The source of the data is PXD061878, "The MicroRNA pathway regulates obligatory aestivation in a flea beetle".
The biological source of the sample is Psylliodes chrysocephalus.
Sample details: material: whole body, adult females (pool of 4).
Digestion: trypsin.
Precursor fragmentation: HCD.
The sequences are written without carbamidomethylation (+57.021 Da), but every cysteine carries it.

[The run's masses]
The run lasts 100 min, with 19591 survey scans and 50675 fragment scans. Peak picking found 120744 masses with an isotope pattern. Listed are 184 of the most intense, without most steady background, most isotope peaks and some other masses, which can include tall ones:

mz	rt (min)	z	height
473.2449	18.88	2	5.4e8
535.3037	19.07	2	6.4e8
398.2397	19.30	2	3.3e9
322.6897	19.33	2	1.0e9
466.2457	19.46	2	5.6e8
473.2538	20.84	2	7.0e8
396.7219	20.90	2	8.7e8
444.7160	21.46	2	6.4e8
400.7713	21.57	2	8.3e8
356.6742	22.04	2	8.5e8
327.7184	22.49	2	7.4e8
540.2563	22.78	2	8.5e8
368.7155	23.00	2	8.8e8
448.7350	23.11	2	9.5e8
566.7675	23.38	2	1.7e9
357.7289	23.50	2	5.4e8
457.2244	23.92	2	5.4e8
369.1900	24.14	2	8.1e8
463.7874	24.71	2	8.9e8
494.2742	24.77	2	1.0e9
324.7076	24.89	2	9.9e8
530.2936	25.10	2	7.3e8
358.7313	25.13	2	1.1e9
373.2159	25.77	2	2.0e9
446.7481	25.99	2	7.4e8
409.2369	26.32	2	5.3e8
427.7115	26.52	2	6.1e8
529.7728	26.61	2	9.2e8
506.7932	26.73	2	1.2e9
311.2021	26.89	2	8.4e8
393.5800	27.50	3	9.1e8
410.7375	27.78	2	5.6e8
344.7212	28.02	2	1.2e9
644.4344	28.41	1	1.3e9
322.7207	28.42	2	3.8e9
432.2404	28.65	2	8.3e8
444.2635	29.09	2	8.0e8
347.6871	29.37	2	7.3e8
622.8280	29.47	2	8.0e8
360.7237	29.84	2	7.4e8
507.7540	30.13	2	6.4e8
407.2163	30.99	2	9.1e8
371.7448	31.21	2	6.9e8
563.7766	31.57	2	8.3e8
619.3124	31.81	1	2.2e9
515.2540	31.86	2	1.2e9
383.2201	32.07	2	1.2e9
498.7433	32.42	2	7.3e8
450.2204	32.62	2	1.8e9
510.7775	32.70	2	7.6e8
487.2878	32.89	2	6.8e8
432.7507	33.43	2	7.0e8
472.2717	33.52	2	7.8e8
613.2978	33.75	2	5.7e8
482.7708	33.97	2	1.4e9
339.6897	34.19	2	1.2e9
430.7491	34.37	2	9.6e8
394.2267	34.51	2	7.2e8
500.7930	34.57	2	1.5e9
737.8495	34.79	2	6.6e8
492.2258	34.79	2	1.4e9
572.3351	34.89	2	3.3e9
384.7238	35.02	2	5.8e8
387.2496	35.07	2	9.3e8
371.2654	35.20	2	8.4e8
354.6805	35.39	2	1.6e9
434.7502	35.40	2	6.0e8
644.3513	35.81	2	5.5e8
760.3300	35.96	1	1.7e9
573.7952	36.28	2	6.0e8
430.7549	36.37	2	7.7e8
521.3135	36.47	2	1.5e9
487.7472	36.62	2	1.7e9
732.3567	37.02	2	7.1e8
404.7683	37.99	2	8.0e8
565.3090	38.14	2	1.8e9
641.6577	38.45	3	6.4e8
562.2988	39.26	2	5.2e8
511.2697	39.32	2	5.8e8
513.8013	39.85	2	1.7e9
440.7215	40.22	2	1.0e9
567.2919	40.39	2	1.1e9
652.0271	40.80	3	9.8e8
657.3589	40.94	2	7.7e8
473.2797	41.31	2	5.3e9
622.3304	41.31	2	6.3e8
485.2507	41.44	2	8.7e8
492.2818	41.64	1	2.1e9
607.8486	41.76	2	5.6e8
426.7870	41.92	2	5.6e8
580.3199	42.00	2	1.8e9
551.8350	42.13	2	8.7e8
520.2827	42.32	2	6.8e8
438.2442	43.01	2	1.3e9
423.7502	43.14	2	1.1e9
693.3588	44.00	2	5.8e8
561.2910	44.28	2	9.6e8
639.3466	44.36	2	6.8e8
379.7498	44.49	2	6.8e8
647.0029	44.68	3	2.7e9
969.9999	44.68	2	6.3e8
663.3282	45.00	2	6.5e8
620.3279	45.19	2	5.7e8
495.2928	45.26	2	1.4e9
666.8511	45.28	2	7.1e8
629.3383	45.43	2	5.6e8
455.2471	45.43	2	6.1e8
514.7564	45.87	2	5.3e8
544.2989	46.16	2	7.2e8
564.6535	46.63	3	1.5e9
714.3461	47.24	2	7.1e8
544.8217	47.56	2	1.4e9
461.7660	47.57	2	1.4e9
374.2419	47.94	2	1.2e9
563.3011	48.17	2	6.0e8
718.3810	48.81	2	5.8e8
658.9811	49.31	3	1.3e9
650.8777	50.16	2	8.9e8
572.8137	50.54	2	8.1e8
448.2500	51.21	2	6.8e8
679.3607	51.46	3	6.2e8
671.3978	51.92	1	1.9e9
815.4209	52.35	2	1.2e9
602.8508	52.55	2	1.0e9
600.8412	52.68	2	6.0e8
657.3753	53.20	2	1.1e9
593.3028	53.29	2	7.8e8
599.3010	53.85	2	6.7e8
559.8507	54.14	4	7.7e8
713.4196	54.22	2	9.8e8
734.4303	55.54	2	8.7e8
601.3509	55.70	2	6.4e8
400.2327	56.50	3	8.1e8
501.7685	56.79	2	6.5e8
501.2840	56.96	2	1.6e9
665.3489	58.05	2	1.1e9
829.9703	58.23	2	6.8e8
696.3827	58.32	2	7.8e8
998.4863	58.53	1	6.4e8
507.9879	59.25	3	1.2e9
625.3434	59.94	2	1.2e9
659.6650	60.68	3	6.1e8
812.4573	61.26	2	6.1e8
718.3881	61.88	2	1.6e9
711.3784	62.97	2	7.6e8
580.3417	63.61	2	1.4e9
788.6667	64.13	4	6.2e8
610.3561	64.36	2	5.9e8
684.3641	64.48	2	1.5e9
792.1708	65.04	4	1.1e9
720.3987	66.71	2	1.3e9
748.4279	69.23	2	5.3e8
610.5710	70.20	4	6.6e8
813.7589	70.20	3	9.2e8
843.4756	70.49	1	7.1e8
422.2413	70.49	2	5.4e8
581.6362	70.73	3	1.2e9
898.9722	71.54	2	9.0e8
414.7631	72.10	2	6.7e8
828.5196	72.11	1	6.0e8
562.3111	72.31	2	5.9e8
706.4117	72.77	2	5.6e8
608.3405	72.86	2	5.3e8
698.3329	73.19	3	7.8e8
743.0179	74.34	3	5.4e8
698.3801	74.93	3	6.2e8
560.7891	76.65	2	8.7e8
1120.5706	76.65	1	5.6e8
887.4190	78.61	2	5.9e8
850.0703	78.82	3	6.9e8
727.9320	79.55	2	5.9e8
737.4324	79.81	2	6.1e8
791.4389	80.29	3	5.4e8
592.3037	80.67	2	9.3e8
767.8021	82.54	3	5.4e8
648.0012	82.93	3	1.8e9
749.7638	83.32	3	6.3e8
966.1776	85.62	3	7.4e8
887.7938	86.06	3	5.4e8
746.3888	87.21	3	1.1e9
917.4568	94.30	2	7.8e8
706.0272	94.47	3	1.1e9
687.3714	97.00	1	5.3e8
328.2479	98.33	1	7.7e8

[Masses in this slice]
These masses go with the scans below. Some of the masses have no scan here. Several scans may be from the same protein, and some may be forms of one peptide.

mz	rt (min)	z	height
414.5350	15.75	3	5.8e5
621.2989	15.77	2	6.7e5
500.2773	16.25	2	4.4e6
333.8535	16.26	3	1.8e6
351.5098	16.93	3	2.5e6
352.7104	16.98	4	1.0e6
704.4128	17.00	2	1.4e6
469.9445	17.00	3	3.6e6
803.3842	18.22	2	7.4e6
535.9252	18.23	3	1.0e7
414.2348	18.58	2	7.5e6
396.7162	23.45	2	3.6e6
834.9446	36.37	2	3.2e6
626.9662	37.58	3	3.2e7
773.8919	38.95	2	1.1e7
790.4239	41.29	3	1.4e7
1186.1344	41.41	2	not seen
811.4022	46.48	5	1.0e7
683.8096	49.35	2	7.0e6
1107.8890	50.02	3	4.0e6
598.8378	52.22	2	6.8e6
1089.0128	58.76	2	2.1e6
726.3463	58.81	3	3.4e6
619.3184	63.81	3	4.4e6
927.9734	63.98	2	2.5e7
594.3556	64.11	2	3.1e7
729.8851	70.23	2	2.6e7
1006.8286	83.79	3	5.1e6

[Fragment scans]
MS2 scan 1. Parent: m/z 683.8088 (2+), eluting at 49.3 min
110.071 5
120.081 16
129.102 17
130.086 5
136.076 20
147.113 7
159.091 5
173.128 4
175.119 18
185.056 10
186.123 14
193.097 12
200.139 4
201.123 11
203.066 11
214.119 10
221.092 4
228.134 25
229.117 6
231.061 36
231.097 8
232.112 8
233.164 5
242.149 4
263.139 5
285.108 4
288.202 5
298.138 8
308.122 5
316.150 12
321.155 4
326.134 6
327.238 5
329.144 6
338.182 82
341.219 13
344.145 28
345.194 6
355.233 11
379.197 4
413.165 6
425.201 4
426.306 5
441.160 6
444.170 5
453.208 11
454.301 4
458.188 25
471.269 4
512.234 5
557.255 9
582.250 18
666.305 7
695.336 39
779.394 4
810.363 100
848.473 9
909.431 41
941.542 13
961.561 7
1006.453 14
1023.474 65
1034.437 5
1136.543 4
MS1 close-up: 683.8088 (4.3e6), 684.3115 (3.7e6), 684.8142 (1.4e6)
Peptide candidates: {"DDINVDLEDYR": "99%"}
Source protein: non-specific serine/threonine protein kinase (PSYICH_LOCUS4557, A0A9P0CR31)
Peak labels: 136.076 imm(Y) | 175.119 y1 | 186.123 NV-CO internal | 200.139 IN-CO internal | 201.123 DI-CO internal | 203.066 a2 | 214.119 NV internal | 228.134 IN internal | 229.117 DI internal | 231.061 b2 | 316.150 a3 | 321.155 y2-NH3 | 326.134 b3-H2O | 329.144 NVD internal | 338.182 y2 | 344.145 b3 | 441.160 b4-NH3 | 453.208 y3 | 458.188 b4 | 557.255 b5 | 582.250 y4 | 695.336 y5 | 810.363 y6 | 909.431 y7 | 1006.453 y8-NH3 | 1023.474 y8

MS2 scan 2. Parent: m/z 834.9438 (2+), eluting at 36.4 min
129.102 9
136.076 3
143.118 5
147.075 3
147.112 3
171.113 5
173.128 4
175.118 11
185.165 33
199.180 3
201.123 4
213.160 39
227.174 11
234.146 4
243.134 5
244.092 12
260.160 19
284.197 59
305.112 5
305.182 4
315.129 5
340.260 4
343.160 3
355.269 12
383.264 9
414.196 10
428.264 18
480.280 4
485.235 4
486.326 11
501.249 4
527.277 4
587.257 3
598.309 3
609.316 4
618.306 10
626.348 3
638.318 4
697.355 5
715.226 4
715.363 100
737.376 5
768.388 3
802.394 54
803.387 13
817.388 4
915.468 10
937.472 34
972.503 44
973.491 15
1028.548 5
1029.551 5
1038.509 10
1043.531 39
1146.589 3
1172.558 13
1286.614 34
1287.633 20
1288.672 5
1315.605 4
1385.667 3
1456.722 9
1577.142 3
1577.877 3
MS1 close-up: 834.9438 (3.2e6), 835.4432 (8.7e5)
Peptide candidates: {"VIAVNEAGLSPPSEASK": "99%"}
Source protein: non-specific serine/threonine protein kinase (PSYICH_LOCUS4557, A0A9P0CR31)
Peak labels: 129.102 y1-H2O | 143.118 AV-CO internal | 147.112 y1 | 171.113 AV internal | 173.128 LS-CO internal | 185.165 a2 | 201.123 LS internal | 213.160 b2 | 234.146 y2 | 244.092 NE internal | 284.197 b3 | 305.182 y3 | 315.129 NEA internal | 343.160 VNE internal | 355.269 a4 | 383.264 b4 | 414.196 AVNE internal | 480.280 b5-NH3 | 609.316 b6-NH3 | 618.306 y6 | 626.348 b6 | 697.355 y7-H2O | 715.363 y7 | 737.376 b8-NH3 | 802.394 y8 | 915.468 y9 | 972.503 y10 | 1043.531 y11 | 1172.558 y12 | 1286.614 y13 | 1385.667 y14 | 1456.722 y15

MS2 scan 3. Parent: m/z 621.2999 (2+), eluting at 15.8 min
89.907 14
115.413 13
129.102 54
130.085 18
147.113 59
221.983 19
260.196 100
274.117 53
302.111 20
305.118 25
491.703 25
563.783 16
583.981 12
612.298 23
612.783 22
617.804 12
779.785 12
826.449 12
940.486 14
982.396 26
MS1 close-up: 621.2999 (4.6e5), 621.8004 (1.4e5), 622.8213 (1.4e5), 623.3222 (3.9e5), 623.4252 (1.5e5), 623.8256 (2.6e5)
Peptide candidates: {"DWNKDHADIK": "90%"}
Source protein: non-specific serine/threonine protein kinase (PSYICH_LOCUS4557, A0A9P0CR31)
Peak labels: 129.102 y1-H2O | 130.085 y1-NH3 | 147.113 y1 | 260.196 y2 | 274.117 a2 | 302.111 b2 | 491.703 b8²⁺ | 563.783 y9²⁺ | 612.298 prec-H2O²⁺ | 612.783 prec-NH3²⁺ | 826.449 y7 | 940.486 y8 | 982.396 b8

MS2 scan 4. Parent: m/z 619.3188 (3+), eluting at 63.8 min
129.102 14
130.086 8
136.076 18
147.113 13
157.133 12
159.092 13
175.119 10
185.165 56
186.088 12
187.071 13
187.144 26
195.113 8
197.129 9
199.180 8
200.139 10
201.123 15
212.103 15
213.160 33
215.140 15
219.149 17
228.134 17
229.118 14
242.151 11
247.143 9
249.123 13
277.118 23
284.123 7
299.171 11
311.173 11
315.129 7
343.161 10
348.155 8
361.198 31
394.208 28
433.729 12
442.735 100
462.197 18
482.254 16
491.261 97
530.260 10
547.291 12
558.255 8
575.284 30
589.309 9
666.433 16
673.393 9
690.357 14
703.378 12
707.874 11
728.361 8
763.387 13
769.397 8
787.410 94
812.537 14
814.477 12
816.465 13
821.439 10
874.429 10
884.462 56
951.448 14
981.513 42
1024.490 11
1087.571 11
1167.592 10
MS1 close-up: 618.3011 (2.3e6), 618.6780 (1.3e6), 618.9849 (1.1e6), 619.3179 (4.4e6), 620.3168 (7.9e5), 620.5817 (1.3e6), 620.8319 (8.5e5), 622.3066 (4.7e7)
Peptide candidates: {"FEANIIGEPPPTVEWR as its M+1 isotope": "99%"}
Source protein: non-specific serine/threonine protein kinase (PSYICH_LOCUS4557, A0A9P0CR31)
Peak labels: 159.092 imm(W) | 175.119 y1 | 186.088 AN internal | 187.071 GE internal | 195.113 PP internal | 200.139 NI-CO internal | 201.123 TV internal | 228.134 NI internal | 229.118 VE internal | 249.123 a2 | 277.118 b2 | 284.123 GEP internal | 299.171 ANI internal | 315.129 EAN internal | 348.155 b3 | 361.198 y2 | 394.208 y6²⁺ | 433.729 y7-H2O²⁺ | 442.735 y7²⁺ | 462.197 b4 | 482.254 y8-H2O²⁺ | 491.261 y8²⁺ | 547.291 a5 | 558.255 b5-NH3 | 575.284 b5 | 589.309 y4 | 690.357 y5 | 728.361 b7-NH3 | 769.397 y6-H2O | 787.410 y6 | 874.429 b8 | 884.462 y7 | 981.513 y8

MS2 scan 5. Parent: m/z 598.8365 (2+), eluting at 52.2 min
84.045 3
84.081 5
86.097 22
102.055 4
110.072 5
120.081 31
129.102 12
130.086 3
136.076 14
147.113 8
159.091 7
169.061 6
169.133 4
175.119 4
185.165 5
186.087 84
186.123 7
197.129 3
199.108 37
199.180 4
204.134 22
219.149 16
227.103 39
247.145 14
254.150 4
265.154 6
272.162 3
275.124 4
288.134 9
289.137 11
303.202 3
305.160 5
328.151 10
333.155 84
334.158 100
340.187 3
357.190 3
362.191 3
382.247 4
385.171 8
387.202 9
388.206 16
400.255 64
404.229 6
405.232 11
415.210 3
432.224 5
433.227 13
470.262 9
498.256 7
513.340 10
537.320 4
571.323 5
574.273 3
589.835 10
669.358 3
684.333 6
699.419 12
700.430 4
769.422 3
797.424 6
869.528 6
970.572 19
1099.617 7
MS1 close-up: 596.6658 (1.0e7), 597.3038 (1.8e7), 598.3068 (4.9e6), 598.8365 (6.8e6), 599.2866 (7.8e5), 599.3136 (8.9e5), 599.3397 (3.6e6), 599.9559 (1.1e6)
Peptide candidates: {"PETGIWLPVGK": "99%"}
Source protein: non-specific serine/threonine protein kinase (PSYICH_LOCUS4557, A0A9P0CR31)
Peak labels: 84.045 imm(E-H2O) | 84.081 imm(K-NH3) | 86.097 imm(L/I) | 102.055 imm(E) | 129.102 y1-H2O | 130.086 y1-NH3 | 147.113 y1 | 159.091 imm(W) | 186.123 y2-H2O | 199.108 a2 | 204.134 y2 | 227.103 b2 | 254.150 PVG internal | 272.162 TGI internal | 303.202 y3 | 328.151 b3 | 357.190 GIW internal | 382.247 y4-H2O | 385.171 b4 | 400.255 y4 | 470.262 a5 | 498.256 b5 | 513.340 y5 | 589.835 prec-H2O²⁺ | 684.333 b6 | 699.419 y6 | 769.422 a7 | 797.424 b7 | 869.528 y8 | 970.572 y9 | 1099.617 y10

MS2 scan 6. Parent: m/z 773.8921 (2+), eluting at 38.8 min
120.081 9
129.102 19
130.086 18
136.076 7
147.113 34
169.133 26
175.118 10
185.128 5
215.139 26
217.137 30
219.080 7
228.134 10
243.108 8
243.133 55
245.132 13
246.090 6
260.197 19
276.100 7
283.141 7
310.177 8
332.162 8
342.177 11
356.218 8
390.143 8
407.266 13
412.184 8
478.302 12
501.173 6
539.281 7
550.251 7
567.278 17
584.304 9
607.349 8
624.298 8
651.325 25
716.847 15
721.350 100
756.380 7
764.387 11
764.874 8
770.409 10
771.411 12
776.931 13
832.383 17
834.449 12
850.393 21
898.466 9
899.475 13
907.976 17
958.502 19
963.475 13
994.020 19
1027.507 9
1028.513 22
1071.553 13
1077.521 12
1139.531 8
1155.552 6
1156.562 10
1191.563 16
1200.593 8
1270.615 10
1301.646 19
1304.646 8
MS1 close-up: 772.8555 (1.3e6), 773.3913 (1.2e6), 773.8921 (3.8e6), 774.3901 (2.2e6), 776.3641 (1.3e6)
Peptide candidates: {"IELNNLEPGQEYK": "99%"}
Source protein: non-specific serine/threonine protein kinase (PSYICH_LOCUS4557, A0A9P0CR31)
Peak labels: 129.102 y1-H2O | 130.086 y1-NH3 | 136.076 imm(Y) | 147.113 y1 | 215.139 a2 | 228.134 LN internal | 243.133 b2 | 283.141 PGQ internal | 310.177 y2 | 342.177 LNN internal | 356.218 b3 | 412.184 EPGQ internal | 550.251 y4-NH3 | 567.278 y4 | 584.304 b5 | 624.298 y5 | 721.350 y6 | 832.383 y7-H2O | 850.393 y7 | 963.475 y8 | 1077.521 y9 | 1191.563 y10 | 1304.646 y11
Probably co-isolated: SGMNQEQYEAFIK (2+), giving 260.197 y2 | 276.100 b3 | 390.143 b4 | 407.266 y3 | 478.302 y4 | 607.349 y5 | 770.409 y6 | 898.466 y7 | 1027.507 y8

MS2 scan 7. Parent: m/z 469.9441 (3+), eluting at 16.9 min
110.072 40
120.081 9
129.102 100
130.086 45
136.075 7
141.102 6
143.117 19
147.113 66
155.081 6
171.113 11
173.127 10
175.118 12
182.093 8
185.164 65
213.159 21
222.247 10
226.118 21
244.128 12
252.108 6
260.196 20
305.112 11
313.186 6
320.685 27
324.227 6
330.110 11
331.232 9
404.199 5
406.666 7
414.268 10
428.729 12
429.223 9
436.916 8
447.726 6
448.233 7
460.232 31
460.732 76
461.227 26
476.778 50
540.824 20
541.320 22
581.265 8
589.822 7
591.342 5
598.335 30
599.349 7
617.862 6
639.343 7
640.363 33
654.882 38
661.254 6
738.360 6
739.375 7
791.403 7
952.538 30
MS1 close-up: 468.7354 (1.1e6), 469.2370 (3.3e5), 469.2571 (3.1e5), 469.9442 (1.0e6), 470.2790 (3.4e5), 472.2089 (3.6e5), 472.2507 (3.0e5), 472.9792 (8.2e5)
Peptide candidates: {"VLDKPSKPEGPLK": "99%"}
Source protein: non-specific serine/threonine protein kinase (PSYICH_LOCUS4557, A0A9P0CR31)
Peak labels: 129.102 y1-H2O | 130.086 y1-NH3 | 147.113 y1 | 155.081 GP internal | 185.164 a2 | 213.159 b2 | 244.128 DK internal | 260.196 y2 | 313.186 KPS internal | 320.685 b6²⁺ | 414.268 y4 | 476.778 y9²⁺ | 540.824 y10²⁺ | 589.822 y11-NH3²⁺ | 598.335 y11²⁺ | 640.363 b6 | 654.882 y12²⁺ | 952.538 y9

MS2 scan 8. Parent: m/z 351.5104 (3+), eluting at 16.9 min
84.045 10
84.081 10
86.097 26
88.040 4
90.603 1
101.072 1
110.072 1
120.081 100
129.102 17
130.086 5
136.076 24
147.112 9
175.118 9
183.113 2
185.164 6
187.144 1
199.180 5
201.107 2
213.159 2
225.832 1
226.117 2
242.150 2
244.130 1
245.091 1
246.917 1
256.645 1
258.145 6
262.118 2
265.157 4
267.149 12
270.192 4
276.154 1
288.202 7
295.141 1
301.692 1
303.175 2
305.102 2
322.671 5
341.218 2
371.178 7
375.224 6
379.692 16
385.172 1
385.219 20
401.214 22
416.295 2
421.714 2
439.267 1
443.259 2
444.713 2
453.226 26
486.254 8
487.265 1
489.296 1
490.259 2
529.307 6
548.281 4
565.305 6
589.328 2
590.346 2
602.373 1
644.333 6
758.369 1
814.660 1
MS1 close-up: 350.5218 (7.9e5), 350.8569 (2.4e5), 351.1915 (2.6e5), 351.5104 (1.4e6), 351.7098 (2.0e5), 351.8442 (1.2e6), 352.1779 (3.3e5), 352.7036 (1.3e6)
Peptide candidates: {"FFNDKPER": "99%"}
Source protein: non-specific serine/threonine protein kinase (PSYICH_LOCUS4557, A0A9P0CR31)
Peak labels: 84.045 imm(E-H2O) | 84.081 imm(K-NH3) | 88.040 imm(D) | 120.081 imm(F) | 175.118 y1 | 201.107 y3²⁺ | 244.130 DK internal | 256.645 y4-NH3²⁺ | 262.118 FN internal | 265.157 y4²⁺ | 267.149 a2 | 295.141 b2 | 322.671 y5²⁺ | 371.178 y6-NH3²⁺ | 379.692 y6²⁺ | 401.214 y3 | 444.713 y7-NH3²⁺ | 453.226 y7²⁺ | 529.307 y4 | 644.333 y5 | 758.369 y6

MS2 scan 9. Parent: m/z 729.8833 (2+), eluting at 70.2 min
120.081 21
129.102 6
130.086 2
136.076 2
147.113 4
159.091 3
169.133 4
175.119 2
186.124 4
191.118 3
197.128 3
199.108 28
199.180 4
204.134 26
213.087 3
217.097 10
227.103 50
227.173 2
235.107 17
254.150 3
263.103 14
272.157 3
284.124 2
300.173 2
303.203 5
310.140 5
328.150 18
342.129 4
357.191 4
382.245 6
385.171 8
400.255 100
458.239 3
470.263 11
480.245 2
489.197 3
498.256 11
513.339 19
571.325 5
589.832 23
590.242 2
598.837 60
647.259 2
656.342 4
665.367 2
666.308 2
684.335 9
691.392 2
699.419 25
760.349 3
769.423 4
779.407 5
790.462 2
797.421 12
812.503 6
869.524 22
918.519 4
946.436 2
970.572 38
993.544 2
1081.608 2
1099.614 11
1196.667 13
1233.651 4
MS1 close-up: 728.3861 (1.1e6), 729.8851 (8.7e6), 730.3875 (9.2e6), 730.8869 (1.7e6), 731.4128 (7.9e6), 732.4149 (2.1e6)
Relative to scan 5, the neutral mass is about 262.09 Da heavier. Recurring here: that scan's y2, y3, y4, y5, y6, y8, y9 and y10. Shifted by that mass: scan 5's b2 to 489.197 (b4 here), b3 to 590.242 (b5 here), b5 to 760.349 (b7 here), b6 to 946.436 (b8 here).
Peptide candidates: {"FDPETGIWLPVGK": "99%"}
Source protein: non-specific serine/threonine protein kinase (PSYICH_LOCUS4557, A0A9P0CR31)
Peak labels: 120.081 imm(F) | 129.102 y1-H2O | 130.086 y1-NH3 | 147.113 y1 | 159.091 imm(W) | 169.133 PV-CO internal | 186.124 y2-H2O | 197.128 PV internal | 199.108 PE-CO internal | 204.134 y2 | 213.087 DP internal | 227.103 PE internal | 235.107 a2 | 254.150 PVG internal | 263.103 b2 | 300.173 IW internal | 303.203 y3 | 310.140 PET-H2O internal | 328.150 PET internal | 342.129 DPE internal | 357.191 GIW internal | 382.245 y4-H2O | 385.171 PETG internal | 400.255 y4 | 458.239 TGIW internal | 489.197 b4 | 498.256 PETGI internal | 513.339 y5 | 589.832 y11-H2O²⁺ | 590.242 b5 | 598.837 y11²⁺ | 684.335 PETGIW internal | 699.419 y6 | 760.349 b7 | 812.503 y7 | 869.524 y8 | 946.436 b8 | 970.572 y9 | 1081.608 y10-H2O | 1099.614 y10 | 1196.667 y11

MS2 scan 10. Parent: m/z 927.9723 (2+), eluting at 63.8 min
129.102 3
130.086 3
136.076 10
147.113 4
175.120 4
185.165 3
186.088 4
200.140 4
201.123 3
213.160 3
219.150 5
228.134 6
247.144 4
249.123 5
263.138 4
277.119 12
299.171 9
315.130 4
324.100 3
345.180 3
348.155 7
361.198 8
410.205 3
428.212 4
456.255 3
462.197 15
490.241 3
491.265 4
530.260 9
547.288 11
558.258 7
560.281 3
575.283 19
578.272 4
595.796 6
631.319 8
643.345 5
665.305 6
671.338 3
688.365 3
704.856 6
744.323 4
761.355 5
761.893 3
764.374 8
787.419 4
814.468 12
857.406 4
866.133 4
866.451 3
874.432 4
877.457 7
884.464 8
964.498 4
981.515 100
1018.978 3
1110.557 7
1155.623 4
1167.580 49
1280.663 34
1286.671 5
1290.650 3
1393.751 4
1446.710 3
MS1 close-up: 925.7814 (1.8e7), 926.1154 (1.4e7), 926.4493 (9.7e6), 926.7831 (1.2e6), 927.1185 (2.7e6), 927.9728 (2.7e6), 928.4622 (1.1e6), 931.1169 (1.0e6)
Peptide candidates: {"FEANIIGEPPPTVEWR": "99%"}
Source protein: non-specific serine/threonine protein kinase (PSYICH_LOCUS4557, A0A9P0CR31)
Peak labels: 175.120 y1 | 186.088 AN internal | 200.140 NI-CO internal | 201.123 TV internal | 228.134 NI internal | 249.123 a2 | 277.119 b2 | 299.171 ANI internal | 315.130 EAN internal | 348.155 b3 | 361.198 y2 | 428.212 EANI internal | 462.197 b4 | 490.241 y3 | 491.265 y8²⁺ | 547.288 a5 | 558.258 b5-NH3 | 575.283 b5 | 671.338 b6-NH3 | 688.365 b6 | 857.406 b8-NH3 | 866.451 y7-H2O | 874.432 b8 | 884.464 y7 | 981.515 y8 | 1110.557 y9 | 1167.580 y10 | 1280.663 y11 | 1393.751 y12

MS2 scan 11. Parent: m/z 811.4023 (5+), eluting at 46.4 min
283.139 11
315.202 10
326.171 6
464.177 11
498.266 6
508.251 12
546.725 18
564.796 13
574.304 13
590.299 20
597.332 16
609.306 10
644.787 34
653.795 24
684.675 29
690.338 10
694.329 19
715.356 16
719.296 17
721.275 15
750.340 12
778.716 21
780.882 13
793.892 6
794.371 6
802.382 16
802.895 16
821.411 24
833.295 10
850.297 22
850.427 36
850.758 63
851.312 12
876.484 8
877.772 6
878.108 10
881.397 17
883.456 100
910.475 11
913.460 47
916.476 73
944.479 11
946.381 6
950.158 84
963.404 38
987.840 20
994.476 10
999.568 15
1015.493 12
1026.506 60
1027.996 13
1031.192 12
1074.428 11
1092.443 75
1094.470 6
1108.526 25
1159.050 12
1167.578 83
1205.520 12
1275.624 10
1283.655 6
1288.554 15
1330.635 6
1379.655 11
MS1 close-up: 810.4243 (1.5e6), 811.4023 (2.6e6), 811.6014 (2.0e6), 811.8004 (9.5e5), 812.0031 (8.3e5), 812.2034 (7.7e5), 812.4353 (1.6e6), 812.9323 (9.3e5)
Peptide candidates: {"YGQDQEEIEITVVSKPGQPEGPLEVSDIHKDNCTLK": "99%"}
Source protein: non-specific serine/threonine protein kinase (PSYICH_LOCUS4557, A0A9P0CR31)
Peak labels: 283.139 PGQ internal | 315.202 VSK internal | 464.177 b4 | 508.251 y8²⁺ | 564.796 y9²⁺ | 590.299 y15³⁺ | 609.306 y16³⁺ | 684.675 y18³⁺ | 715.356 y12²⁺ | 721.275 b6 | 750.340 y6 | 778.716 y21³⁺ | 821.411 y22³⁺ | 833.295 b7-NH3 | 850.427 y23³⁺ | 850.758 y23³⁺ 13C | 883.456 y24³⁺ | 913.460 y16²⁺ | 916.476 y25³⁺ | 946.381 b8-NH3 | 950.158 y26³⁺ | 963.404 b8 | 987.840 y27³⁺ | 1015.493 y8 | 1026.506 y18²⁺ | 1074.428 b9-H2O | 1092.443 b9 | 1159.050 y21-NH3²⁺ | 1167.578 y21²⁺ | 1205.520 b10 | 1288.554 b11-H2O | 1330.635 y11

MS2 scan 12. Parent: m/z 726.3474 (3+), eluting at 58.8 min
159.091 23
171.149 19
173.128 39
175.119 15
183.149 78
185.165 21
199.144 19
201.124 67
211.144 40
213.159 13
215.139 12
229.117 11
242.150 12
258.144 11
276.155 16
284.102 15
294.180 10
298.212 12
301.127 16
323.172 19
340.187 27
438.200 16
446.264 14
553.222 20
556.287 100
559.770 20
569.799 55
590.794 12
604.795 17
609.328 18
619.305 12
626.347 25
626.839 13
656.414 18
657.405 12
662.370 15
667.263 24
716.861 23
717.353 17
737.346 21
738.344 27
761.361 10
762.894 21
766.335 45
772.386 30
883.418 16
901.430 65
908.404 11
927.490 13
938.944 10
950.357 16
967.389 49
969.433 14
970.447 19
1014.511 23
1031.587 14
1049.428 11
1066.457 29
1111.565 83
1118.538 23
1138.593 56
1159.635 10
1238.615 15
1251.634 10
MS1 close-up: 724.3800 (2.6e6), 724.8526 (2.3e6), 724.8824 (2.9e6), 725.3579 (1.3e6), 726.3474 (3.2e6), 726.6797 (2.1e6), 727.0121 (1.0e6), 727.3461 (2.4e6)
Peptide candidates: {"WNPPQDDGGVPIEYYAVEK": "99%"}
Source protein: non-specific serine/threonine protein kinase (PSYICH_LOCUS4557, A0A9P0CR31)
Peak labels: 159.091 imm(W) | 258.144 y2-H2O | 276.155 y2 | 284.102 b2-NH3 | 301.127 b2 | 323.172 PPQ internal | 340.187 PIE internal | 438.200 PPQD internal | 446.264 y4 | 553.222 PPQDD internal | 556.287 y9²⁺ | 609.328 y5 | 737.346 PIEYYA internal | 772.386 y6 | 883.418 y7-H2O | 901.430 y7 | 938.944 y17²⁺ | 950.357 b9-NH3 | 967.389 b9 | 1014.511 y8 | 1049.428 b10-NH3 | 1066.457 b10 | 1111.565 y9

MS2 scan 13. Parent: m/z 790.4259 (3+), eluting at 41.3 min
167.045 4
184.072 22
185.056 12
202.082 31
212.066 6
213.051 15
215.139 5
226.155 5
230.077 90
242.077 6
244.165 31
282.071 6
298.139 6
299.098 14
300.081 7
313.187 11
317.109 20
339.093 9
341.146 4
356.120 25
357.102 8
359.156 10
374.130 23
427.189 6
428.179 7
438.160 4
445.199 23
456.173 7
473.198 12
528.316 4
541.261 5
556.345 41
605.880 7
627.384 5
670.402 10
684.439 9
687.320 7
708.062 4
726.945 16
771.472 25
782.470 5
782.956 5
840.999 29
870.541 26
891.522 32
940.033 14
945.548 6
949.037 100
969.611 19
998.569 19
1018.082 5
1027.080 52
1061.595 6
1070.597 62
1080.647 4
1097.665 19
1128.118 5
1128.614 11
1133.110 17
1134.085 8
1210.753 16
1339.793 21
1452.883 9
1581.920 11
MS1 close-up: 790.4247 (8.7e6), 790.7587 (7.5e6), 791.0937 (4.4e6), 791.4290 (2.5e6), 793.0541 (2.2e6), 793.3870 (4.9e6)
Peptide candidates: {"NDSGVDTVEIELQVVSKPSKPK": "99%"}
Source protein: non-specific serine/threonine protein kinase (PSYICH_LOCUS4557, A0A9P0CR31)
Peak labels: 202.082 a2 | 212.066 b2-H2O | 213.051 b2-NH3 | 226.155 y2-H2O | 230.077 b2 | 244.165 y2 | 299.098 b3-H2O | 300.081 b3-NH3 | 313.187 SKP internal | 317.109 b3 | 356.120 b4-H2O | 357.102 b4-NH3 | 359.156 DSGV internal | 374.130 b4 | 456.173 b5-NH3 | 473.198 b5 | 556.345 y5 | 605.880 y11²⁺ | 670.402 y12²⁺ | 684.439 y6 | 726.945 y13²⁺ | 771.472 y7 | 782.956 y14-NH3²⁺ | 840.999 y15²⁺ | 870.541 y8 | 891.522 y16²⁺ | 940.033 y17-H2O²⁺ | 949.037 y17²⁺ | 969.611 y9 | 998.569 y18²⁺ | 1018.082 y19-H2O²⁺ | 1027.080 y19²⁺ | 1061.595 y20-H2O²⁺ | 1070.597 y20²⁺ | 1080.647 y10-NH3 | 1097.665 y10 | 1128.118 y21²⁺ | 1128.614 y21²⁺ 13C | 1210.753 y11 | 1339.793 y12 | 1452.883 y13 | 1581.920 y14

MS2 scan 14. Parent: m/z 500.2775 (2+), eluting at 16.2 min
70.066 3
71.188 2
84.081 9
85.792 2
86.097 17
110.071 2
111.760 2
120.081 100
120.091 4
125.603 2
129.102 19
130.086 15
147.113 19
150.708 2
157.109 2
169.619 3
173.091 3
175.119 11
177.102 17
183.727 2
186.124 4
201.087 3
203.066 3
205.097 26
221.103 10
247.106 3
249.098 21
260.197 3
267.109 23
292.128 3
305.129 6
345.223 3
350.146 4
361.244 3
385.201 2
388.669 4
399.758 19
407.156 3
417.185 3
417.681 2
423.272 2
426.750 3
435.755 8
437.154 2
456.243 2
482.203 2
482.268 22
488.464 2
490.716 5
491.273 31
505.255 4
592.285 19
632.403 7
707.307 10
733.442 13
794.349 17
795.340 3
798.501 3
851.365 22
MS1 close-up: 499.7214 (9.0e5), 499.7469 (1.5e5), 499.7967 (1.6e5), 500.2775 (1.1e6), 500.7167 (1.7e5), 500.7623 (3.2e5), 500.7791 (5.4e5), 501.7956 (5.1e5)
Peptide candidates: {"EHTGTLTIK": "99%"}
Source protein: non-specific serine/threonine protein kinase (PSYICH_LOCUS4557, A0A9P0CR31)
Peak labels: 84.081 imm(K-NH3) | 86.097 imm(L/I) | 110.071 imm(H) | 129.102 y1-H2O | 130.086 y1-NH3 | 147.113 y1 | 249.098 b2-H2O | 260.197 y2 | 267.109 b2 | 350.146 b3-H2O | 361.244 y3 | 426.750 y8-H2O²⁺ | 435.755 y8²⁺ | 491.273 prec-H2O²⁺ | 632.403 y6 | 733.442 y7

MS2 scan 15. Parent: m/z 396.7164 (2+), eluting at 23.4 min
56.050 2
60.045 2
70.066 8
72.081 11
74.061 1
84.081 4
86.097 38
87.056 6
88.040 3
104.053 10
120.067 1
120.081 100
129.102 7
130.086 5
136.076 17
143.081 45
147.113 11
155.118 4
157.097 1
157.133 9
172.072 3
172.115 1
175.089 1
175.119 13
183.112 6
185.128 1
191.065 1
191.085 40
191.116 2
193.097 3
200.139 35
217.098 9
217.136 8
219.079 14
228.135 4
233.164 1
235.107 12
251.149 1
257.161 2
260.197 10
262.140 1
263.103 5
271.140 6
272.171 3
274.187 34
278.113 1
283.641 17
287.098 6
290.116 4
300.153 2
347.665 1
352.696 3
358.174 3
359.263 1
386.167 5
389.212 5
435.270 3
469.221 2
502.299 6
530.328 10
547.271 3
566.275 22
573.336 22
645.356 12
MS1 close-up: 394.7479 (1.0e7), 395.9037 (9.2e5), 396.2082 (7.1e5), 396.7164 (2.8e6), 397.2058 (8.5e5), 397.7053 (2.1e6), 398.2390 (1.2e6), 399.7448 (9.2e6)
Peptide candidates: {"FN(+0.98)GNVLK": "70%"}
Source protein: non-specific serine/threonine protein kinase (PSYICH_LOCUS4557, A0A9P0CR31), if the peptide is right
Peak labels: 72.081 imm(V) | 84.081 imm(K-NH3) | 86.097 imm(L/I) | 87.056 imm(N) | 120.081 imm(F) | 129.102 y1-H2O | 130.086 y1-NH3 | 147.113 y1 | 235.107 a2 | 260.197 y2 | 263.103 b2 | 271.140 GNV internal | 287.098 N(+0.98)GN internal | 359.263 y3 | 386.167 N(+0.98)GNV internal | 530.328 y5 | 645.356 y6

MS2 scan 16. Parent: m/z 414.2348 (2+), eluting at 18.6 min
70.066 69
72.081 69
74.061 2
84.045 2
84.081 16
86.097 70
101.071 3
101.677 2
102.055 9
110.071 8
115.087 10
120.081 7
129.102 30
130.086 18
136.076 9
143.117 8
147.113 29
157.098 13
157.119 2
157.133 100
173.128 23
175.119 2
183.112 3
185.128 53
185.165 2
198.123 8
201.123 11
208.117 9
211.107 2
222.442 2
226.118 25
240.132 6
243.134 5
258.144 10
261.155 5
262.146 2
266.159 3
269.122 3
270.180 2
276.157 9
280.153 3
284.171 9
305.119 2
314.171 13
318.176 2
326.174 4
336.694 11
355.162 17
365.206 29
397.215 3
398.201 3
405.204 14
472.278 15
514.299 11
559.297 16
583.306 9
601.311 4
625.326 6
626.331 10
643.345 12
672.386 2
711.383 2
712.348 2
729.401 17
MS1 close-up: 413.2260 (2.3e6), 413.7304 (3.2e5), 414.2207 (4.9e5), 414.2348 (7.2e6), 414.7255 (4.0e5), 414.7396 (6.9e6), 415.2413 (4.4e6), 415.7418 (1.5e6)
Peptide candidates: {"ALEVPGNK": "90%"}
Source protein: non-specific serine/threonine protein kinase (PSYICH_LOCUS4557, A0A9P0CR31)
Peak labels: 70.066 imm(P) | 72.081 imm(V) | 84.045 imm(E-H2O) | 84.081 imm(K-NH3) | 86.097 imm(L/I) | 102.055 imm(E) | 129.102 y1-H2O | 130.086 y1-NH3 | 147.113 y1 | 157.133 a2 | 185.128 b2 | 208.117 y4²⁺ | 243.134 LE internal | 261.155 y2 | 269.122 PGN internal | 314.171 b3 | 318.176 y3 | 326.174 EVP internal | 398.201 y4-NH3 | 514.299 y5 | 625.326 y6-H2O | 643.345 y6
Probably co-isolated: VGLFQHK (2+), giving 157.098 b2 | 270.180 b3 | 284.171 y2 | 559.297 y4 | 672.386 y5 | 729.401 y6

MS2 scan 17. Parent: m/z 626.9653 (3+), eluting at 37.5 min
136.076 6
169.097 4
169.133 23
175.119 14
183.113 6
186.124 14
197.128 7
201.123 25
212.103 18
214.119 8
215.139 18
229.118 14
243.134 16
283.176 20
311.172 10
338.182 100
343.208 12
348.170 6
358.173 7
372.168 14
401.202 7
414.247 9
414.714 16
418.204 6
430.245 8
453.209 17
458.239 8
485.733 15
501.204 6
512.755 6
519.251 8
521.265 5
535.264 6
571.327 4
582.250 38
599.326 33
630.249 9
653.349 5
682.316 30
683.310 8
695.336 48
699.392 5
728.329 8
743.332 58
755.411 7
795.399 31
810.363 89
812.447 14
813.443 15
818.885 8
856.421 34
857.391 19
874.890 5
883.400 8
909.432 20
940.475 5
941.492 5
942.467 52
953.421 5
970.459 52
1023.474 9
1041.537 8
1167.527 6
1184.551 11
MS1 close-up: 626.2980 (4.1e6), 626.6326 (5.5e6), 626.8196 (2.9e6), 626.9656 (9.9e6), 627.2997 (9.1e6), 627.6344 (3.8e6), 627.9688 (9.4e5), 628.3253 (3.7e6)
Relative to scan 1, the neutral mass is about 512.27 Da heavier. Recurring here: that scan's y1, y2, y3, y4, y5, y6, y7 and y8. Shifted by that mass: that scan's b2 to 743.332 (b6 here), b3 to 856.421 (b7 here), b4 to 970.459 (b8 here).
Peptide candidates: {"IENRDDINVDLEDYR": "99%"}
Source protein: non-specific serine/threonine protein kinase (PSYICH_LOCUS4557, A0A9P0CR31)
Peak labels: 136.076 imm(Y) | 175.119 y1 | 186.124 NV-CO internal | 214.119 NV internal | 215.139 a2 | 243.134 b2 | 338.182 y2 | 348.170 y5²⁺ | 372.168 b6²⁺ | 453.209 y3 | 485.733 b8²⁺ | 501.204 NRDD internal | 535.264 b9²⁺ | 582.250 y4 | 695.336 y5 | 743.332 b6 | 810.363 y6 | 818.885 y13²⁺ | 856.421 b7 | 874.890 y14-NH3²⁺ | 883.400 y14²⁺ | 909.432 y7 | 942.467 a8 | 970.459 b8 | 1023.474 y8 | 1167.527 b10-NH3 | 1184.551 b10
Probably co-isolated: EVFMGNVCQGGVGQAPAR (3+), giving 229.118 b2 | 343.208 y3 | 414.247 y4 | 599.326 y6 | 755.411 y8

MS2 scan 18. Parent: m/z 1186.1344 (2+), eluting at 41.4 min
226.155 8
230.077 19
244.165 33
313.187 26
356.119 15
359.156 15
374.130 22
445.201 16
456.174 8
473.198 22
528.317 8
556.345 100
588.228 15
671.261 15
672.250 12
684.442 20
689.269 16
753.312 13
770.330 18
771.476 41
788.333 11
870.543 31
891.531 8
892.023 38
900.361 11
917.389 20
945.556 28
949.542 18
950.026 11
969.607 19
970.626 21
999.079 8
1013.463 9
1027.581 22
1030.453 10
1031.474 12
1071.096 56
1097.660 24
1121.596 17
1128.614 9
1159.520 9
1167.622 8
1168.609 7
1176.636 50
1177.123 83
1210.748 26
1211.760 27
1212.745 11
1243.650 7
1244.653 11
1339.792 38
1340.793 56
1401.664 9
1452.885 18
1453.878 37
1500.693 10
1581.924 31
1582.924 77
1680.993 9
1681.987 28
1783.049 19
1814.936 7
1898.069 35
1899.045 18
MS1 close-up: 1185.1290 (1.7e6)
Peptide candidates: {"NDSGVDTVEIELQVVSKPSKPK as its M+2 isotope": "99%"}
Source protein: non-specific serine/threonine protein kinase (PSYICH_LOCUS4557, A0A9P0CR31)
Peak labels: 226.155 y2-H2O | 230.077 b2 | 244.165 y2 | 313.187 SKP internal | 356.119 b4-H2O | 359.156 DSGV internal | 374.130 b4 | 445.201 a5 | 456.174 b5-NH3 | 473.198 b5 | 556.345 y5 | 588.228 b6 | 671.261 b7-H2O | 672.250 b7-NH3 | 684.442 y6 | 689.269 b7 | 770.330 b8-H2O | 771.476 y7 | 788.333 b8 | 870.543 y8 | 891.531 y16²⁺ | 900.361 b9-NH3 | 917.389 b9 | 969.607 y9 | 1030.453 b10 | 1097.660 y10 | 1159.520 b11 | 1176.636 prec-NH3²⁺ | 1210.748 y11 | 1211.760 y11 13C | 1339.792 y12 | 1340.793 y12 13C | 1452.885 y13 | 1453.878 y13 13C | 1581.924 y14 | 1582.924 y14 13C | 1680.993 y15 | 1681.987 y15 13C

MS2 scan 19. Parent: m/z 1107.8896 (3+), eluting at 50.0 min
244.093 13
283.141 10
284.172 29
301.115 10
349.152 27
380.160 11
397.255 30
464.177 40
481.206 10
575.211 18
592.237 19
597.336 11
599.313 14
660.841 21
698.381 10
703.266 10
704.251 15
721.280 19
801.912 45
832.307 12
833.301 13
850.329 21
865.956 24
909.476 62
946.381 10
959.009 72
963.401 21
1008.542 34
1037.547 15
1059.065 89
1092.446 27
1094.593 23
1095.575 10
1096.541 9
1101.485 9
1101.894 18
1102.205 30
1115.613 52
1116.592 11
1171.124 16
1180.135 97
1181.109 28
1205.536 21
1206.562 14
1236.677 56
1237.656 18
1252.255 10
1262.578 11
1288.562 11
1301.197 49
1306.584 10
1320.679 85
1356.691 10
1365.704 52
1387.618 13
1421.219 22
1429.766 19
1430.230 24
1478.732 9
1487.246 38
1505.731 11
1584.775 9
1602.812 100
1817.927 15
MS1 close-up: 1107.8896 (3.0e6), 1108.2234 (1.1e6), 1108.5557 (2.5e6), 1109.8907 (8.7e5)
Relative to scan 11, the neutral mass is about 731.33 Da lighter. Shared peaks include that scan's b4, b6, b8, b9 and b10. Shifted by that mass, divided by the ion's charge: that scan's y8 to 284.172 (y2 here), y11 to 599.313 (y5 here), y18²⁺ to 660.841 (y12²⁺ here), y21²⁺ to 801.912 (y15²⁺ here).
Peptide candidates: {"YGQDQEEIEITVVSKPGQPEGPLEVSDIHK": "99%"}
Source protein: non-specific serine/threonine protein kinase (PSYICH_LOCUS4557, A0A9P0CR31)
Peak labels: 244.093 QD internal | 283.141 PGQ internal | 284.172 y2 | 301.115 GQD internal | 349.152 b3 | 397.255 y3 | 464.177 b4 | 575.211 b5-NH3 | 592.237 b5 | 599.313 y5 | 660.841 y12²⁺ | 698.381 y6 | 703.266 b6-H2O | 704.251 b6-NH3 | 721.280 b6 | 801.912 y15²⁺ | 832.307 b7-H2O | 833.301 b7-NH3 | 850.329 b7 | 865.956 y16²⁺ | 909.476 y17²⁺ | 946.381 b8-NH3 | 959.009 y18²⁺ | 963.401 b8 | 1008.542 y19²⁺ | 1037.547 y9 | 1059.065 y20²⁺ | 1092.446 b9 | 1094.593 y10 | 1101.894 prec-H2O³⁺ | 1102.205 prec-NH3³⁺ | 1115.613 y21²⁺ | 1171.124 y22-H2O²⁺ | 1180.135 y22²⁺ | 1205.536 b10 | 1236.677 y23²⁺ | 1288.562 b11-H2O | 1301.197 y24²⁺ | 1306.584 b11 | 1320.679 y12 | 1356.691 y25-H2O²⁺ | 1365.704 y25²⁺ | 1387.618 b12-H2O | 1421.219 y26-NH3²⁺ | 1429.766 y26²⁺ | 1478.732 y27-NH3²⁺ | 1487.246 y27²⁺ | 1505.731 y14 | 1584.775 y15-H2O | 1602.812 y15 | 1817.927 y17

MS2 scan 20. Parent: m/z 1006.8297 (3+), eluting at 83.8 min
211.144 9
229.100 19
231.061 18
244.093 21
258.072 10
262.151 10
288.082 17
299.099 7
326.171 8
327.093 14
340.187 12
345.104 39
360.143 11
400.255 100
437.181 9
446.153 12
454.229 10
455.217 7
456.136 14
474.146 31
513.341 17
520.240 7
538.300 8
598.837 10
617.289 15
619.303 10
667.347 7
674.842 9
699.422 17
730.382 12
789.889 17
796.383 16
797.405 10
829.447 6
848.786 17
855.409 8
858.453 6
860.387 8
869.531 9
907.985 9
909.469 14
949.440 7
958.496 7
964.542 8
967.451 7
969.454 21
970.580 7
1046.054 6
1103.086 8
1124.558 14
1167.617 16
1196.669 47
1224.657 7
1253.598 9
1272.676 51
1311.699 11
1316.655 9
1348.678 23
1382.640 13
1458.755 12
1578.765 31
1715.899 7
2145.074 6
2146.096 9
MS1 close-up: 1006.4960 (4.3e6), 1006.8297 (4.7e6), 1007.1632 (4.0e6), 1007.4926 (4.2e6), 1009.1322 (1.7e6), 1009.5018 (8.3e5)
Peptide candidates: {"DDGGEPIENYIVEKFDPETGIWLPVGK as its M+1 isotope": "99%"}
Source protein: non-specific serine/threonine protein kinase (PSYICH_LOCUS4557, A0A9P0CR31)
Peak labels: 211.144 PI internal | 231.061 b2 | 244.093 EN internal | 288.082 b3 | 327.093 b4-H2O | 340.187 EPI internal | 345.104 b4 | 400.255 y4 | 446.153 a5 | 454.229 PIEN internal | 456.136 b5-H2O | 474.146 b5 | 513.341 y5 | 520.240 IENY internal | 598.837 y11²⁺ | 617.289 PIENY internal | 699.422 y6 | 730.382 PIENYI internal | 858.453 y15²⁺ | 869.531 y8 | 907.985 y16²⁺ | 964.542 y17²⁺ | 970.580 y9 | 1046.054 y18²⁺ | 1103.086 y19²⁺ | 1167.617 y20²⁺ | 1196.669 y11 | 1272.676 y22²⁺ | 1311.699 y12 | 1458.755 y13 | 1715.899 y15

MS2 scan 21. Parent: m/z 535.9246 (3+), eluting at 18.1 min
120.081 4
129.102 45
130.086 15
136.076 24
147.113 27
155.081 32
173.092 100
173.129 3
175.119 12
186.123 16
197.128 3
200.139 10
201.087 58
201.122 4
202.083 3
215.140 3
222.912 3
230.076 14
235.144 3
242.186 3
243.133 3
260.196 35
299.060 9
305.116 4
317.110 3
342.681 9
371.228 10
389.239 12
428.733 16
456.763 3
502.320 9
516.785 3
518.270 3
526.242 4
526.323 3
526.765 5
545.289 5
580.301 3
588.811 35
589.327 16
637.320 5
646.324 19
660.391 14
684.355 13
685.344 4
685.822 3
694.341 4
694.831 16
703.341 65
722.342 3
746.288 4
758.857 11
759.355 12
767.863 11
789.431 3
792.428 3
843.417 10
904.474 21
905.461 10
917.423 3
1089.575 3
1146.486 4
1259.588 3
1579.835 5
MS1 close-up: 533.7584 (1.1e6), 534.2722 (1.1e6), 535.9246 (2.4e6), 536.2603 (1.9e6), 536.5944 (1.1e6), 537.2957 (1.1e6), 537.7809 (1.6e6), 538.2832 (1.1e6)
Peptide candidates: {"AENDSGKDEASIEIK": "99%"}
Source protein: non-specific serine/threonine protein kinase (PSYICH_LOCUS4557, A0A9P0CR31)
Peak labels: 129.102 y1-H2O | 130.086 y1-NH3 | 147.113 y1 | 173.092 a2 | 173.129 SI-CO internal | 186.123 GK internal | 201.087 b2 | 201.122 SI internal | 202.083 ND-CO internal | 215.140 IE-CO internal | 230.076 ND internal | 242.186 y2-H2O | 243.133 IE internal | 260.196 y2 | 317.110 NDS internal | 371.228 y3-H2O | 389.239 y3 | 502.320 y4 | 516.785 y9²⁺ | 545.289 y10²⁺ | 580.301 y11-NH3²⁺ | 588.811 y11²⁺ | 637.320 y12-H2O²⁺ | 646.324 y12²⁺ | 660.391 y6 | 694.341 y13-H2O²⁺ | 694.831 y13-NH3²⁺ | 703.341 y13²⁺ | 758.857 y14-H2O²⁺ | 759.355 y14-NH3²⁺ | 767.863 y14²⁺ | 789.431 y7 | 904.474 y8 | 1089.575 y10

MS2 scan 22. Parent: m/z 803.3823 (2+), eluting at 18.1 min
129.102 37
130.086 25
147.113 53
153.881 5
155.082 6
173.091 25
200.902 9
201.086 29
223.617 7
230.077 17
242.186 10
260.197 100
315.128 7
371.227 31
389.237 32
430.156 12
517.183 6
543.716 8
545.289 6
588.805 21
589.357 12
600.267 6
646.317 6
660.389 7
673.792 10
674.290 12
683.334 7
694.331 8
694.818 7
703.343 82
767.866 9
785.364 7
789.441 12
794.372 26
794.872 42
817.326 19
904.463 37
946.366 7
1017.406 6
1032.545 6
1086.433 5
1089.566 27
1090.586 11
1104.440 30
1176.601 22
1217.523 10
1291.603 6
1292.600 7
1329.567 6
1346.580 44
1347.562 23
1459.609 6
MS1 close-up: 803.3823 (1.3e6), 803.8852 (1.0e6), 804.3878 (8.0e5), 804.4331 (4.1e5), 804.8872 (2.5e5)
The same neutral mass as scan 21, in a different charge state and at about the same time. Shared peaks include that scan's y7, y8, y10, y10²⁺, y11²⁺, y12²⁺, y13²⁺ and y14²⁺.
Peptide candidates: {"AENDSGKDEASIEIK": "99%"}
Source protein: non-specific serine/threonine protein kinase (PSYICH_LOCUS4557, A0A9P0CR31)
Peak labels: 129.102 y1-H2O | 130.086 y1-NH3 | 147.113 y1 | 173.091 a2 | 201.086 b2 | 230.077 ND internal | 242.186 y2-H2O | 260.197 y2 | 315.128 b3 | 371.227 y3-H2O | 389.237 y3 | 430.156 b4 | 517.183 b5 | 543.716 b11-H2O²⁺ | 545.289 y10²⁺ | 588.805 y11²⁺ | 589.357 y5 | 600.267 b12-H2O²⁺ | 646.317 y12²⁺ | 660.389 y6 | 673.792 b13²⁺ | 674.290 b13²⁺ 13C | 694.331 y13-H2O²⁺ | 694.818 y13-NH3²⁺ | 703.343 y13²⁺ | 767.866 y14²⁺ | 789.441 y7 | 794.372 prec-H2O²⁺ | 794.872 prec-NH3²⁺ | 817.326 b8 | 904.463 y8 | 946.366 b9 | 1017.406 b10 | 1032.545 y9 | 1086.433 b11-H2O | 1089.566 y10 | 1104.440 b11 | 1176.601 y11 | 1217.523 b12 | 1346.580 b13

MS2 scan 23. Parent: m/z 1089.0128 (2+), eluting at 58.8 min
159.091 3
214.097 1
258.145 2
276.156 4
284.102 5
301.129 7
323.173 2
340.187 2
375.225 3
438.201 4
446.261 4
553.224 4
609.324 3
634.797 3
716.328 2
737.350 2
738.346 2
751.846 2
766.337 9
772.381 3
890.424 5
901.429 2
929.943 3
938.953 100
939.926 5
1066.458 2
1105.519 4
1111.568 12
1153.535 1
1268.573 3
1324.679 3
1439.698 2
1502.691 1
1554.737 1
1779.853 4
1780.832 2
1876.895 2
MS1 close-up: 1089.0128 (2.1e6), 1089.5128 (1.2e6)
The same neutral mass as scan 12, in a different charge state and at about the same time. The peaks in common include that scan's b10, y2, y4, y5, y6, y7, y9 and y17²⁺.
Peptide candidates: {"WNPPQDDGGVPIEYYAVEK": "99%"}
Source protein: non-specific serine/threonine protein kinase (PSYICH_LOCUS4557, A0A9P0CR31)
Peak labels: 159.091 imm(W) | 258.145 y2-H2O | 276.156 y2 | 284.102 b2-NH3 | 301.129 b2 | 323.173 PPQ internal | 340.187 PIE internal | 375.225 y3 | 438.201 PPQD internal | 446.261 y4 | 553.224 PPQDD internal | 609.324 y5 | 737.350 PIEYYA internal | 772.381 y6 | 890.424 y16²⁺ | 901.429 y7 | 929.943 y17-H2O²⁺ | 938.953 y17²⁺ | 1066.458 b10 | 1111.568 y9 | 1324.679 y12 | 1439.698 y13 | 1554.737 y14 | 1779.853 y16 | 1876.895 y17

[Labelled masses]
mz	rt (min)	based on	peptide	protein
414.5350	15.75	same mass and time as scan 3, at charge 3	DWNKDHADIK	non-specific serine/threonine protein kinase (A0A9P0CR31)
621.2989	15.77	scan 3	DWNKDHADIK	non-specific serine/threonine protein kinase (A0A9P0CR31)
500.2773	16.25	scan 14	EHTGTLTIK	non-specific serine/threonine protein kinase (A0A9P0CR31)
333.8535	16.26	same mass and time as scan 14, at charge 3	EHTGTLTIK	non-specific serine/threonine protein kinase (A0A9P0CR31)
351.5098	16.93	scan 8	FFNDKPER	non-specific serine/threonine protein kinase (A0A9P0CR31)
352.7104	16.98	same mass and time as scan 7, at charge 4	VLDKPSKPEGPLK	non-specific serine/threonine protein kinase (A0A9P0CR31)
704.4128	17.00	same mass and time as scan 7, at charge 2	VLDKPSKPEGPLK	non-specific serine/threonine protein kinase (A0A9P0CR31)
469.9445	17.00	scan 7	VLDKPSKPEGPLK	non-specific serine/threonine protein kinase (A0A9P0CR31)
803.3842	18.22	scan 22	AENDSGKDEASIEIK	non-specific serine/threonine protein kinase (A0A9P0CR31)
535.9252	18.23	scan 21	AENDSGKDEASIEIK	non-specific serine/threonine protein kinase (A0A9P0CR31)
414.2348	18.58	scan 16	ALEVPGNK	non-specific serine/threonine protein kinase (A0A9P0CR31)
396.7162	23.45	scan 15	FN(+0.98)GNVLK (uncertain)	non-specific serine/threonine protein kinase (A0A9P0CR31), if the peptide is right
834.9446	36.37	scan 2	VIAVNEAGLSPPSEASK	non-specific serine/threonine protein kinase (A0A9P0CR31)
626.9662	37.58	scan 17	IENRDDINVDLEDYR	non-specific serine/threonine protein kinase (A0A9P0CR31)
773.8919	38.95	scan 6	IELNNLEPGQEYK	non-specific serine/threonine protein kinase (A0A9P0CR31)
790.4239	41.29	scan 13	NDSGVDTVEIELQVVSKPSKPK	non-specific serine/threonine protein kinase (A0A9P0CR31)
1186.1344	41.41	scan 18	NDSGVDTVEIELQVVSKPSKPK as its M+2 isotope	non-specific serine/threonine protein kinase (A0A9P0CR31)
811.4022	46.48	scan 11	YGQDQEEIEITVVSKPGQPEGPLEVSDIHKDNCTLK	non-specific serine/threonine protein kinase (A0A9P0CR31)
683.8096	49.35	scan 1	DDINVDLEDYR	non-specific serine/threonine protein kinase (A0A9P0CR31)
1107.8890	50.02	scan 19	YGQDQEEIEITVVSKPGQPEGPLEVSDIHK	non-specific serine/threonine protein kinase (A0A9P0CR31)
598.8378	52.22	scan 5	PETGIWLPVGK	non-specific serine/threonine protein kinase (A0A9P0CR31)
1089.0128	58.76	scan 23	WNPPQDDGGVPIEYYAVEK	non-specific serine/threonine protein kinase (A0A9P0CR31)
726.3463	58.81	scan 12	WNPPQDDGGVPIEYYAVEK	non-specific serine/threonine protein kinase (A0A9P0CR31)
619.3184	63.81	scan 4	FEANIIGEPPPTVEWR as its M+1 isotope	non-specific serine/threonine protein kinase (A0A9P0CR31)
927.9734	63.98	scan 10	FEANIIGEPPPTVEWR	non-specific serine/threonine protein kinase (A0A9P0CR31)
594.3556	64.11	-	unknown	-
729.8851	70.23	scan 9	FDPETGIWLPVGK	non-specific serine/threonine protein kinase (A0A9P0CR31)
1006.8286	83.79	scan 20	DDGGEPIENYIVEKFDPETGIWLPVGK as its M+1 isotope	non-specific serine/threonine protein kinase (A0A9P0CR31)

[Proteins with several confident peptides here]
- Scans 1, 2, 3, 4, 5, 6, 7, 8, 9, 10, 11, 12, 13, 14, 16, 17, 18, 19, 20, 21, 22 and 23: 18 peptides of non-specific serine/threonine protein kinase (PSYICH_LOCUS4557, A0A9P0CR31). These scans cover residues 3832-3853, 3959-3968, 3998-4005, 4091-4105, 4116-4152, 4165-4183, 4202-4214, 4403-4410, 4424-4459, 4465-4491, 4615-4631 and 4662-4677 of its 8904 residues. Scan 15 may belong here too.